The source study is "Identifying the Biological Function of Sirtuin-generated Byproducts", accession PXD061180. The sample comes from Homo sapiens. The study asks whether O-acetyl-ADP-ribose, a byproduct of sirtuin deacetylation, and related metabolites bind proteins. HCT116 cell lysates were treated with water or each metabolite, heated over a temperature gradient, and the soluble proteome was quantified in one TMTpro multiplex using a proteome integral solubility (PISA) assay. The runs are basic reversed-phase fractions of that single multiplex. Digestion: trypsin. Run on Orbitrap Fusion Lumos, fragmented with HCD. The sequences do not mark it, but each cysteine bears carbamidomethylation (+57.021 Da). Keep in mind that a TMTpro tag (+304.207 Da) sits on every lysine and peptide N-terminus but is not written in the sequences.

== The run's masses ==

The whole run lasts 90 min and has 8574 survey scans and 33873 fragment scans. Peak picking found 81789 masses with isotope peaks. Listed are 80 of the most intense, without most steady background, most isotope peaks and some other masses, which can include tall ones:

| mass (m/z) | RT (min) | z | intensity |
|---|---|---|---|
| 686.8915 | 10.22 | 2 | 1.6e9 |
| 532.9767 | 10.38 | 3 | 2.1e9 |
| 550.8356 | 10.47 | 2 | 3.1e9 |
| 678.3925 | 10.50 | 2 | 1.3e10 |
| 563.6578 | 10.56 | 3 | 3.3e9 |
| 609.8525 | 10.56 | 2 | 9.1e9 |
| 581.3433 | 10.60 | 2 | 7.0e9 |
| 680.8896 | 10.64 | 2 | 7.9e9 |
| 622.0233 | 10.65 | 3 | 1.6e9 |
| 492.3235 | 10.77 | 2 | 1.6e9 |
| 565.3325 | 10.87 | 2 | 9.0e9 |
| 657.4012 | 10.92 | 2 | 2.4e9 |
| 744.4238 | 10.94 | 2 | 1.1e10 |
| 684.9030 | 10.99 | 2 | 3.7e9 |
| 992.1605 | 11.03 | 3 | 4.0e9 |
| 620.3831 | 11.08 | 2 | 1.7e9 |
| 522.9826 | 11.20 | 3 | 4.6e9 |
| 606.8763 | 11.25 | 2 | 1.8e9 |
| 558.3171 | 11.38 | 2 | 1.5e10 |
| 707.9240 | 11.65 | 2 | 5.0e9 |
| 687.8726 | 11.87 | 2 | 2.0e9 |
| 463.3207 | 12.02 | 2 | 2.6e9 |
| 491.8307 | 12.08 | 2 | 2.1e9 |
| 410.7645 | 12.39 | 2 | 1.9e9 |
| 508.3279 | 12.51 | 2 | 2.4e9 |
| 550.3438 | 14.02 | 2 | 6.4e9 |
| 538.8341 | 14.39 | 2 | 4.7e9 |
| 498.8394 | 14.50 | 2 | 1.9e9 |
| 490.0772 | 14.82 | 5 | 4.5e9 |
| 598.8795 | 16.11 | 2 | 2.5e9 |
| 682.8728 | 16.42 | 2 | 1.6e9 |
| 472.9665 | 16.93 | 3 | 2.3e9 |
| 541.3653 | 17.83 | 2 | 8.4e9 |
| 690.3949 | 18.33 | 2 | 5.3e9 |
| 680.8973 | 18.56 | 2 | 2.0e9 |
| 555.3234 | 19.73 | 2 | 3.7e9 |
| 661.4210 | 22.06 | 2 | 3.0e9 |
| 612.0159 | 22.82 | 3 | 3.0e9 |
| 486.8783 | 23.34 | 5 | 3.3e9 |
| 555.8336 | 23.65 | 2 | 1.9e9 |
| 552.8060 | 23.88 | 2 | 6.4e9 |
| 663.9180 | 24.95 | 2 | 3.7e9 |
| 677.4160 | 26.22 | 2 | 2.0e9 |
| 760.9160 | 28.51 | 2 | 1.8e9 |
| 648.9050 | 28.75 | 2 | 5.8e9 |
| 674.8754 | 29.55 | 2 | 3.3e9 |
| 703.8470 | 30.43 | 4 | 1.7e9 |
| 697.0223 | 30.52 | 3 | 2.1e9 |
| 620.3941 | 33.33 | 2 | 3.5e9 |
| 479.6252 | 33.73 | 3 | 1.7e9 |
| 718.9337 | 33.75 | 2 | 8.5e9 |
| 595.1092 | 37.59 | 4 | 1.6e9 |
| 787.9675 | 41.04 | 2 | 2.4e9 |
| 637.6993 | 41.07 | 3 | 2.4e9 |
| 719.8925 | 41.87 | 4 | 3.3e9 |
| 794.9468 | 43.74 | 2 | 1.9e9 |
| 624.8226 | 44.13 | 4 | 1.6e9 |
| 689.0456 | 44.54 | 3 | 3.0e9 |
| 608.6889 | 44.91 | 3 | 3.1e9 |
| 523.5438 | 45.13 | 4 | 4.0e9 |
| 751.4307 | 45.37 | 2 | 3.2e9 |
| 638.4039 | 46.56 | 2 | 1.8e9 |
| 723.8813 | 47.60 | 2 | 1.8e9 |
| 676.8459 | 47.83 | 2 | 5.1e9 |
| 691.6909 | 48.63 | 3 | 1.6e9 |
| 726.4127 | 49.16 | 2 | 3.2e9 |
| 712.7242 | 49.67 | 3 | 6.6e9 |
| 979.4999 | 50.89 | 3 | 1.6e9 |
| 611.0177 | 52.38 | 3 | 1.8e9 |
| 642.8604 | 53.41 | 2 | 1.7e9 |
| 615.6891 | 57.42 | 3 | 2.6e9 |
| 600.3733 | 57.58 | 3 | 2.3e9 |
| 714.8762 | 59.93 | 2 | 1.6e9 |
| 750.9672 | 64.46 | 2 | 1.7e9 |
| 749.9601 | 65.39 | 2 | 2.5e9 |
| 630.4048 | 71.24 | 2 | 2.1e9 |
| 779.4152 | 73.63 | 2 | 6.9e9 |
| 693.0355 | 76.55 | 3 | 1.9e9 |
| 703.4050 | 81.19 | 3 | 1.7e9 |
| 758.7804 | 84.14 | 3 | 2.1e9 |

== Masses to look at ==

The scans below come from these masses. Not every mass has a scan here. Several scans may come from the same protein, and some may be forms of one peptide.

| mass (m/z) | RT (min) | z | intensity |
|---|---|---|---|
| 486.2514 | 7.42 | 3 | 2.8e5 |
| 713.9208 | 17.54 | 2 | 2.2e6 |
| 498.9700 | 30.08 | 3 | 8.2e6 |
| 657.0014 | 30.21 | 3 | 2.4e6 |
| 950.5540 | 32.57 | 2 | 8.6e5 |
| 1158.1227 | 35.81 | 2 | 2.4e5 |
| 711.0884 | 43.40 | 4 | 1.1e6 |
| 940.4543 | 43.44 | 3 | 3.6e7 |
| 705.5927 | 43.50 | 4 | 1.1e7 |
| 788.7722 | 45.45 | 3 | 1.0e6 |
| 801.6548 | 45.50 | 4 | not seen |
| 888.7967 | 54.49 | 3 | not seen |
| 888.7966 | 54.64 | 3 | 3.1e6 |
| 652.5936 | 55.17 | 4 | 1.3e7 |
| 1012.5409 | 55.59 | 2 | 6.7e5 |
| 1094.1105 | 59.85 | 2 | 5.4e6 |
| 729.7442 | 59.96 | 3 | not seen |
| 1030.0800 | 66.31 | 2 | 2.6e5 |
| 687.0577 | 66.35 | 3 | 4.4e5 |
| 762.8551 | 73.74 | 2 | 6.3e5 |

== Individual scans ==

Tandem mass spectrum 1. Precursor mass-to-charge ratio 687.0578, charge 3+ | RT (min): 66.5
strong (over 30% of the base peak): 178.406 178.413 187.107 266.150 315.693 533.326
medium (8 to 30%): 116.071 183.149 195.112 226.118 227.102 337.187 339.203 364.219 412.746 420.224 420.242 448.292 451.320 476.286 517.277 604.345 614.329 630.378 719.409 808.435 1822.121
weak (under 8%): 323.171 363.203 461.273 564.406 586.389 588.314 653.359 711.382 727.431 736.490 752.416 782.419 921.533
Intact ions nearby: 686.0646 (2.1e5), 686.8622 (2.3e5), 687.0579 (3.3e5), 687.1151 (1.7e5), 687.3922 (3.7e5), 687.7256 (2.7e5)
Candidate: DLPPPPPPPQPPAPIQP (90%)
From: Protein PRRC2C (PRRC2C, Q9Y520)
Assigned peaks: y1 = 116.071, y2-H2O = 226.118, y2-NH3 = 227.102, internal-PPA = 266.150, internal-PPQ = 323.171, y3-H2O = 339.203, internal-PPAP = 363.203, internal-PPPQ = 420.224, b1 = 420.242, internal-PPAPI = 476.286, internal-PPPPQ = 517.277, b2 = 533.326, internal-PPQPPA = 588.314, internal-PPAPIQ = 604.345, internal-PPPPPQ = 614.329, b3 = 630.378, y7 = 719.409, b4 = 727.431, b6 = 921.533

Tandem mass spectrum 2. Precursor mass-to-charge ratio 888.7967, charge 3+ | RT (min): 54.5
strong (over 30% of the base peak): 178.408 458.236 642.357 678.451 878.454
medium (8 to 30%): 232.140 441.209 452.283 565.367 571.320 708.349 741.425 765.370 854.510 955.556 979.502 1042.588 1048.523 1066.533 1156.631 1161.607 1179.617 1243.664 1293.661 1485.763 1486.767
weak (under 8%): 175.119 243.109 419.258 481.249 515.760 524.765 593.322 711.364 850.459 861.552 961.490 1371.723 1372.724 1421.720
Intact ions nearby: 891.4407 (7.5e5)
Candidate: NSSDGLTSLNQSNSTLVALPEGR (99%)
From: Zinc finger protein 507 (ZNF507, Q8TCN5)
Assigned peaks: y1 = 175.119, y2 = 232.140, internal-NQ = 243.109, b1 = 419.258, y4-NH3 = 441.209, y4 = 458.236, y5 = 571.320, b3 = 593.322, y6 = 642.357, b4 = 708.349, y7 = 741.425, b5 = 765.370, a6 = 850.459, y8 = 854.510, b6 = 878.454, y9 = 955.556, b7-H2O = 961.490, b7 = 979.502, y10 = 1042.588, b8-H2O = 1048.523, b8 = 1066.533, y11 = 1156.631, b9-H2O = 1161.607, b9 = 1179.617, y12 = 1243.664, b10 = 1293.661, y13 = 1371.723, y13 13C = 1372.724, b11 = 1421.720, y14 = 1485.763, y14 13C = 1486.767

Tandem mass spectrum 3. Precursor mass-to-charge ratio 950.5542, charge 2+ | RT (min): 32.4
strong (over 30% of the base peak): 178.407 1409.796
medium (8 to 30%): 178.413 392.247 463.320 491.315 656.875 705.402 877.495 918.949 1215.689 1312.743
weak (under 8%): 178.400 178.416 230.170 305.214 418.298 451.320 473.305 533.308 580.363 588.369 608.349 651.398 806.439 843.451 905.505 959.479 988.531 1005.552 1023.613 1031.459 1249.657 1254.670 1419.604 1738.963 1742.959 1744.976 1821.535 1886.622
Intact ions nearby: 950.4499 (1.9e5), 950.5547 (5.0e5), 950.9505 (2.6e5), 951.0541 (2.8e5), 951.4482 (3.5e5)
Candidate: SVPPPIQPEAEK (99%)
From: Protein PRRC2C (PRRC2C, Q9Y520)
Assigned peaks: whole tag = 305.214, b1 = 392.247, y1 = 451.320, a2 = 463.320, b2-H2O = 473.305, b2 = 491.315, internal-PPPIQ = 533.308, y2 = 580.363, b3 = 588.369, y8 2+ = 608.349, y3 = 651.398, y9 2+ = 656.875, y10 2+ = 705.402, y5 = 877.495, y6-NH3 = 988.531, y6 = 1005.552, b7 = 1023.613, y8 = 1215.689, y9 = 1312.743, y10 = 1409.796

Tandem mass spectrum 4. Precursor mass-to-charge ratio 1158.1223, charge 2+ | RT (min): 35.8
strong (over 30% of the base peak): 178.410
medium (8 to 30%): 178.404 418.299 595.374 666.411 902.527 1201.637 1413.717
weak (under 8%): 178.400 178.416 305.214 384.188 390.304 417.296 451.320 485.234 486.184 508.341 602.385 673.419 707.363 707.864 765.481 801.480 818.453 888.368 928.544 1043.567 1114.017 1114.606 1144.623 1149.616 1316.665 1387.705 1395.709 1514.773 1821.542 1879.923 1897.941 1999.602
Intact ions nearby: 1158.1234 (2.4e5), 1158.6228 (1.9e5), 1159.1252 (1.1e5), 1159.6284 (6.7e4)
Candidate: LPSAQTPN(deam)GTDYVASGK (99%)
From: Protein PRRC2C (PRRC2C, Q9Y520)
Assigned peaks: whole tag = 305.214, internal-PSAQ = 384.188, a1 = 390.304, b1 = 418.299, y1 = 451.320, internal-PSAQT = 485.234, internal-PN(deam)GTD = 486.184, y2 = 508.341, y3 = 595.374, b3 = 602.385, y4 = 666.411, b4 = 673.419, y11 2+ = 707.363, y11 2+ 13C = 707.864, y5 = 765.481, b5 = 801.480, b6 = 902.527, y6 = 928.544, y7 = 1043.567, b8 = 1114.606, y8 = 1144.623, precursor-NH3 2+ = 1149.616, y9 = 1201.637, y10 = 1316.665, b11 = 1387.705, y11-H2O = 1395.709, y11 = 1413.717, y12 = 1514.773, y16-H2O = 1879.923, y16 = 1897.941

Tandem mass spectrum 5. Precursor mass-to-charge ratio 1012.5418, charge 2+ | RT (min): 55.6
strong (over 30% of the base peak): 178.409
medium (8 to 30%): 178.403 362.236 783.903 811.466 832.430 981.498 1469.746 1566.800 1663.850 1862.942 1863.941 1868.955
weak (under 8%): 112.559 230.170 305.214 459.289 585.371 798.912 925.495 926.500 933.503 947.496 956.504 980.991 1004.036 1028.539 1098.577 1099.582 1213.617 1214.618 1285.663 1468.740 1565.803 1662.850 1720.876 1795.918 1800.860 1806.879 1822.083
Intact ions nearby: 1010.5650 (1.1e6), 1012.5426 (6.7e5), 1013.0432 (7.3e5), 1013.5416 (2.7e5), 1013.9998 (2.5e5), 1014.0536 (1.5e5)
Candidate: GPPPSWASEPERPSIL (90%)
From: Protein PRRC2C (PRRC2C, Q9Y520)
Assigned peaks: whole tag = 305.214, b1 = 362.236, b2 = 459.289, y5 = 585.371, y7 = 811.466, b6 = 926.500, precursor-NH3 2+ = 1004.036, y10 = 1098.577, b9 = 1213.617, y13 = 1468.740, y14 = 1565.803, y15 = 1662.850

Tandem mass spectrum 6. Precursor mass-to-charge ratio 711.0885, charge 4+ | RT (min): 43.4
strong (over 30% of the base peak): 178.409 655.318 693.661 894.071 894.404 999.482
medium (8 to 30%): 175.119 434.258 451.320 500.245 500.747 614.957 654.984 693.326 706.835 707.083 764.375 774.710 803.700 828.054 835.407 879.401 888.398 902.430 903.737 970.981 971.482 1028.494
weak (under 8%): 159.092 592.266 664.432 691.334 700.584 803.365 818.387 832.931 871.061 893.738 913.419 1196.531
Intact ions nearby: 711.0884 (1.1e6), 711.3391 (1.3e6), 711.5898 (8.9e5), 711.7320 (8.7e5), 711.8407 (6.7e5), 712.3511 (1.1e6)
Candidate: ETNDDNYGPGPSLRPPNVACWR and a sodium ion in place of a proton (+21.982 Da), position not fixed by the fragments (40%)
From: Protein PRRC2C (PRRC2C, Q9Y520), if the peptide is right
Assigned peaks: immonium W = 159.092, y1 = 175.119, b1 = 434.258, y8 2+ = 500.245, y8 2+ 13C = 500.747, y4 = 592.266, y5 = 691.334, y18 3+ = 693.326, y18 3+ 13C = 693.661, precursor-NH3 4+ = 706.835, precursor-NH3 4+ 13C = 707.083, b4 = 764.375, y21 3+ = 803.365, y21 3+ 13C = 803.700, y7 = 902.430, b14-NH3 2+ = 913.419, y17 2+ = 970.981, y17 2+ 13C = 971.482, y8 = 999.482

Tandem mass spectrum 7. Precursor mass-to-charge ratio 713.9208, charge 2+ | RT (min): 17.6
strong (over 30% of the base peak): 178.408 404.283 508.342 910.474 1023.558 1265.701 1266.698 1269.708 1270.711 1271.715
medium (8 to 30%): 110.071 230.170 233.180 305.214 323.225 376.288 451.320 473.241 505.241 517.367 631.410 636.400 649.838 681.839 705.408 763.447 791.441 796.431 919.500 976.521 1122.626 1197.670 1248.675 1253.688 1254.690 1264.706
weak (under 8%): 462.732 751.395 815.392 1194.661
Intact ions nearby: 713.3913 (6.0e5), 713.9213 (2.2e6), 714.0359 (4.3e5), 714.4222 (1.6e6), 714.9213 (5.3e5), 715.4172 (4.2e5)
Candidate: VLNCQGK (99%)
From: Proprotein convertase subtilisin/kexin type 9 (PCSK9, Q8NBP7)
Assigned peaks: whole tag = 305.214, a1 = 376.288, b1 = 404.283, y1 = 451.320, y2 = 508.342, b2 = 517.367, b3 = 631.410, y3 = 636.400, precursor-NH3 2+ = 705.408, a4 = 763.447, b4 = 791.441, y4 = 796.431, y5 = 910.474, b5 = 919.500, b6 = 976.521, y6 = 1023.558

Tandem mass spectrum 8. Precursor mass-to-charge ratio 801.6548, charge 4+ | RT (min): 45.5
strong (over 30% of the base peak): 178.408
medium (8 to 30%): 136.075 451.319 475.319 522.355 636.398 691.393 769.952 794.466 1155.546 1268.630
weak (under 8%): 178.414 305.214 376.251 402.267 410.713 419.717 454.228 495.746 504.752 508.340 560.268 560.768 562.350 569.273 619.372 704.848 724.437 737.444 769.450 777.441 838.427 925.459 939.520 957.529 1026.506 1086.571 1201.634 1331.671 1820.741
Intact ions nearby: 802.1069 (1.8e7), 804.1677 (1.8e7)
Candidate: AVSEM(ox)STEIGTM(ox)ISVSSAEYGTNAK (99%)
From: Protein PRRC2C (PRRC2C, Q9Y520)
Assigned peaks: immonium Y = 136.075, whole tag = 305.214, b1 = 376.251, y1 = 451.319, b2 = 475.319, y2 = 522.355, b3 = 562.350, y3-NH3 = 619.372, y3 = 636.398, b4 = 691.393, y4 = 737.444, y5-NH3 = 777.441, y5 = 794.466, b5 = 838.427, b6 = 925.459, y6-H2O = 939.520, y6 = 957.529, b7 = 1026.506, y7 = 1086.571, b8 = 1155.546, b9 = 1268.630, y10 = 1331.671

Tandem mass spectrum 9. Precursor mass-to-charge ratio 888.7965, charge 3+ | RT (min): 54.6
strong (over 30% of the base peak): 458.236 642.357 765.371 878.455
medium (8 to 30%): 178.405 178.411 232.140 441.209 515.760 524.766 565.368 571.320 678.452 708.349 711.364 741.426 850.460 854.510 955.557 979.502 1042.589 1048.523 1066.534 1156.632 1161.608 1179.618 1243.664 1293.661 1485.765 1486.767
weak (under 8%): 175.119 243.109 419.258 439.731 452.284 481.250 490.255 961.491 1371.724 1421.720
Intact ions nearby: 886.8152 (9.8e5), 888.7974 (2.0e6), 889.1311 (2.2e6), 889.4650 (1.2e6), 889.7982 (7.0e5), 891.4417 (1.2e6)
The same precursor as scan 2 and at about the same time. Recurring here: scan 2's y7, y8, y9, y10, y11, y12, y13 and y14.
Candidate: NSSDGLTSLNQSNSTLVALPEGR (99%)
From: Zinc finger protein 507 (ZNF507, Q8TCN5)
Assigned peaks: y1 = 175.119, y2 = 232.140, internal-NQ = 243.109, b1 = 419.258, y4-NH3 = 441.209, y4 = 458.236, y5 = 571.320, y6 = 642.357, b4 = 708.349, y7 = 741.426, b5 = 765.371, a6 = 850.460, y8 = 854.510, b6 = 878.455, y9 = 955.557, b7-H2O = 961.491, b7 = 979.502, y10 = 1042.589, b8-H2O = 1048.523, b8 = 1066.534, y11 = 1156.632, b9-H2O = 1161.608, b9 = 1179.618, y12 = 1243.664, b10 = 1293.661, y13 = 1371.724, b11 = 1421.720, y14 = 1485.765, y14 13C = 1486.767

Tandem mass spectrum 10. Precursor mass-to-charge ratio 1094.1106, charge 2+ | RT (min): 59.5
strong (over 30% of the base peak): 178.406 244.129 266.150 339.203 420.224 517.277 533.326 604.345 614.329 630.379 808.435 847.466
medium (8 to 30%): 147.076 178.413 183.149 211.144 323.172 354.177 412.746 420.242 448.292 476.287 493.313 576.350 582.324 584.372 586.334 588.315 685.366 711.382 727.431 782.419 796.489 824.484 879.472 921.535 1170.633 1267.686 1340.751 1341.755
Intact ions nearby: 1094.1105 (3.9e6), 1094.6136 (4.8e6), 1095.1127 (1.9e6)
Compared with scan 1, this peptide measures about 128.06 Da heavier. Recurring here: scan 1's b1, b2, b3, b4 and b6. Moved by the same mass: scan 1's y1 to 244.129 (y2 here), y7 to 847.466 (y8 here).
Candidate: DLPPPPPPPQPPAPIQPQ (99%)
From: Protein PRRC2C (PRRC2C, Q9Y520)
Assigned peaks: y1 = 147.076, y2 = 244.129, internal-PPA = 266.150, internal-PPQ = 323.172, internal-PIQ = 339.203, y3-H2O = 354.177, internal-PPPQ = 420.224, b1 = 420.242, internal-PPAPI = 476.287, internal-PPPPQ = 517.277, b2 = 533.326, y5 = 582.324, internal-PPQPPA = 588.315, internal-PPAPIQ = 604.345, internal-PPPPPQ = 614.329, b3 = 630.379, b4 = 727.431, a5 = 796.489, b5 = 824.484, y8 = 847.466, b6 = 921.535, b10 = 1340.751, b10 13C = 1341.755

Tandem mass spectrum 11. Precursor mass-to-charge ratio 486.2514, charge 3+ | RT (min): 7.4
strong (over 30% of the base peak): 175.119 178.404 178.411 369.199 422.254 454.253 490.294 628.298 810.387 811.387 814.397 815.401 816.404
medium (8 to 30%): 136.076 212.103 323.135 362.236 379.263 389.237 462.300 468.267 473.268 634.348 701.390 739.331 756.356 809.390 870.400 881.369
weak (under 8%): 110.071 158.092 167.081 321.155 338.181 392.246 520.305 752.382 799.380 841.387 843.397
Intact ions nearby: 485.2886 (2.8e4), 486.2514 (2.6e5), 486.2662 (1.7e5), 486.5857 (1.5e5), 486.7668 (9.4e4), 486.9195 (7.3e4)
Candidate: GQPNQCVGHR (99%)
From: Proprotein convertase subtilisin/kexin type 9 (PCSK9, Q8NBP7)
Assigned peaks: immonium H = 110.071, y1-NH3 = 158.092, y1 = 175.119, b1 = 362.236, y3 = 369.199, a2 = 462.300, y4 = 468.267, b2-NH3 = 473.268, b2 = 490.294, y5 = 628.298, b4 = 701.390, y6-NH3 = 739.331, y6 = 756.356, y7 = 870.400

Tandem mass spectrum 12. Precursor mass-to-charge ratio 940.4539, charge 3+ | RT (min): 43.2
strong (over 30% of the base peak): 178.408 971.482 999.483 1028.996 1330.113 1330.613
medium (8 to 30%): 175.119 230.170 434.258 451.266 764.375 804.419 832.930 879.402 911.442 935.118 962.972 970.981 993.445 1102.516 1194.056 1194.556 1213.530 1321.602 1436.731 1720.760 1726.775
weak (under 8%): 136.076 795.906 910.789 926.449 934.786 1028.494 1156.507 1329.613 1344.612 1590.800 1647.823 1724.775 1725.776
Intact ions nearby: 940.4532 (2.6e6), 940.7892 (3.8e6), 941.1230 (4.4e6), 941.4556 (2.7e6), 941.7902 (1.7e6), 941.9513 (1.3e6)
Candidate: ETNDDNYGPGPSLRPPNVACWR (90%)
From: Protein PRRC2C (PRRC2C, Q9Y520)
Assigned peaks: immonium Y = 136.076, y1 = 175.119, b1 = 434.258, b4 = 764.375, b5 = 879.402, precursor-NH3 3+ = 934.786, precursor-NH3 3+ 13C = 935.118, y17 2+ = 970.981, b6 = 993.445, y8 = 999.483, y18 2+ = 1028.494, b7 = 1156.507, b8 = 1213.530

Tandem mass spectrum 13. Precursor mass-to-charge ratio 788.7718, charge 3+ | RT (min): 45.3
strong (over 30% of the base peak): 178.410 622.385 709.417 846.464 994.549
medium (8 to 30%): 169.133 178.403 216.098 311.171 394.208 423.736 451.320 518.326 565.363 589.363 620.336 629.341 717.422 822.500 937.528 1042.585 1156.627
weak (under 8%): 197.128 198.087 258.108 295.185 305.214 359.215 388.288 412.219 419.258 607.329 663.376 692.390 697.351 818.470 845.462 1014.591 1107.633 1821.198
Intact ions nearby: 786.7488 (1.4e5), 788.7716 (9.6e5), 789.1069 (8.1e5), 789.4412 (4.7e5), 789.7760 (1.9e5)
Candidate: NVAQEPVNTLGDISGNK (99%)
From: Protein PRRC2C (PRRC2C, Q9Y520)
Assigned peaks: internal-PV-CO = 169.133, internal-PV = 197.128, internal-NT-H2O = 198.087, internal-NT = 216.098, internal-QE = 258.108, whole tag = 305.214, internal-PVN = 311.171, internal-PVNT = 412.219, b1 = 419.258, y1 = 451.320, b2 = 518.326, y2 = 565.363, b3 = 589.363, y3 = 622.385, y4-NH3 = 692.390, y4 = 709.417, b4 = 717.422, a5 = 818.470, y5 = 822.500, b5 = 846.464, y6 = 937.528, y7 = 994.549, a7 = 1014.591, b7 = 1042.585, y8 = 1107.633, b8 = 1156.627

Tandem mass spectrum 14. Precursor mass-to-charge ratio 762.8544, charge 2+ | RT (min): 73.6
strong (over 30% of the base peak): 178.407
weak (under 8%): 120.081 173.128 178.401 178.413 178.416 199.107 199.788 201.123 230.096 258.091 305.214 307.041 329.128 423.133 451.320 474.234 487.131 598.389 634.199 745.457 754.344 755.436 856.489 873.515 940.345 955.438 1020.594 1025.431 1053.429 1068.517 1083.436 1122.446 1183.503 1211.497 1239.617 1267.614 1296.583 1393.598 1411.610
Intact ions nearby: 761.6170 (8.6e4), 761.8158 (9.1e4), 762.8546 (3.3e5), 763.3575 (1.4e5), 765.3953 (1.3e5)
Candidate: unknown

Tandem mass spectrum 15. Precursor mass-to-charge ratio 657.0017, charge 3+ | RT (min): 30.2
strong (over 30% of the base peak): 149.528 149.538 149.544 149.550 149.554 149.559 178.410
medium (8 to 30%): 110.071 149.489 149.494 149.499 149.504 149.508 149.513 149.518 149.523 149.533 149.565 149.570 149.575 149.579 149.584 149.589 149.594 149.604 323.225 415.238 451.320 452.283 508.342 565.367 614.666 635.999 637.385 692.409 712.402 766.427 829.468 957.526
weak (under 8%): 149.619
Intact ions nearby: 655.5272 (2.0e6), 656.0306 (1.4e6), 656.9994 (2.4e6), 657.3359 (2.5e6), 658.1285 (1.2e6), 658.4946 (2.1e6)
Candidate: FLM(ox)NTEM(ox)EEGK (90%)
From: Zinc finger protein 507 (ZNF507, Q8TCN5)
Assigned peaks: y1 = 451.320, b1 = 452.283, y2 = 508.342, b2 = 565.367, y3 = 637.385, b3 = 712.402, y4 = 766.427

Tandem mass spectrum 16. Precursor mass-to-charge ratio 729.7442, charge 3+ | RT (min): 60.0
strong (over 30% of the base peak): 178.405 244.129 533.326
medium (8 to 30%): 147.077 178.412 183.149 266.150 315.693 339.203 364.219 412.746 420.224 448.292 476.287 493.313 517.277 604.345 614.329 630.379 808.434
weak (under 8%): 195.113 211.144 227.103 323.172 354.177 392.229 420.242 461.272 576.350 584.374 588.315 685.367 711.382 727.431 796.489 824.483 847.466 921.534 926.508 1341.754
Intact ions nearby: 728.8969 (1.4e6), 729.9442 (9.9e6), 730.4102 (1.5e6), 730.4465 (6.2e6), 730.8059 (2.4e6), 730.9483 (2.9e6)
The same neutral mass as scan 10, in a different charge state and at about the same time. The peaks in common include scan 10's b2, b3, b4, b5, b6, y1, y2 and y8.
Candidate: DLPPPPPPPQPPAPIQPQ (99%)
From: Protein PRRC2C (PRRC2C, Q9Y520)
Assigned peaks: y1 = 147.077, internal-LP-CO = 183.149, internal-PP = 195.113, internal-LP = 211.144, y2-NH3 = 227.103, y2 = 244.129, internal-PPA = 266.150, internal-PPQ = 323.172, internal-PIQ = 339.203, y3-H2O = 354.177, internal-PPPQ = 420.224, b1 = 420.242, internal-PPAPI = 476.287, internal-PPPPQ = 517.277, b2 = 533.326, internal-PPQPPA = 588.315, internal-PPAPIQ = 604.345, internal-PPPPPQ = 614.329, b3 = 630.379, b4 = 727.431, a5 = 796.489, b5 = 824.483, y8 = 847.466, b6 = 921.534

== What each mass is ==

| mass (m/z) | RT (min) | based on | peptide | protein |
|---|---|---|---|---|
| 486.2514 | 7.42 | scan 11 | GQPNQCVGHR | PCSK9 |
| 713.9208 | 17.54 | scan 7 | VLNCQGK | PCSK9 |
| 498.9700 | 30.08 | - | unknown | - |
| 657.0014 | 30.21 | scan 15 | FLM(ox)NTEM(ox)EEGK | ZNF507 |
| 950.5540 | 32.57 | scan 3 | SVPPPIQPEAEK | PRRC2C |
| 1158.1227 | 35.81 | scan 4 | LPSAQTPN(deam)GTDYVASGK | PRRC2C |
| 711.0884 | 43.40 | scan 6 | ETNDDNYGPGPSLRPPNVACWR plus a sodium ion in place of a proton (+21.982 Da), site not determined (only a guess) | PRRC2C, if the peptide is right |
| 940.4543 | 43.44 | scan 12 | ETNDDNYGPGPSLRPPNVACWR | PRRC2C |
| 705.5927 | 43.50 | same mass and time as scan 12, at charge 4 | ETNDDNYGPGPSLRPPNVACWR | PRRC2C |
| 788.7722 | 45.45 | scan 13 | NVAQEPVNTLGDISGNK | PRRC2C |
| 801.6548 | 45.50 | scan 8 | AVSEM(ox)STEIGTM(ox)ISVSSAEYGTNAK | PRRC2C |
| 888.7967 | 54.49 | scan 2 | NSSDGLTSLNQSNSTLVALPEGR | ZNF507 |
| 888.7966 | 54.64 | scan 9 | NSSDGLTSLNQSNSTLVALPEGR | ZNF507 |
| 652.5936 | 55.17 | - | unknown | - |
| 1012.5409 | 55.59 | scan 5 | GPPPSWASEPERPSIL | PRRC2C |
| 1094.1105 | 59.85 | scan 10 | DLPPPPPPPQPPAPIQPQ | PRRC2C |
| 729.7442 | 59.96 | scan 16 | DLPPPPPPPQPPAPIQPQ | PRRC2C |
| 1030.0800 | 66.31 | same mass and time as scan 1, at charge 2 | DLPPPPPPPQPPAPIQP | PRRC2C |
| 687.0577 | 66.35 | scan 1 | DLPPPPPPPQPPAPIQP | PRRC2C |
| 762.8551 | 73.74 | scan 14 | unknown | - |

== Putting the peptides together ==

- Scans 1, 3, 4, 5, 8, 10, 12, 13 and 16: 8 peptides of Protein PRRC2C (PRRC2C, Q9Y520). These scans cover residues 158-179, 282-297, 1057-1086, 1463-1479, 1960-1976 and 2160-2184 of its 2896 residues. Scan 6 may belong here too.
- Scans 2, 9 and 15: 2 peptides of Zinc finger protein 507 (ZNF507, Q8TCN5). These scans cover residues 414-424 and 549-571 of its 953 residues.
- Scans 7 and 11: 2 peptides of Proprotein convertase subtilisin/kexin type 9 (PCSK9, Q8NBP7). These scans cover residues 252-258 and 583-592 of its 692 residues.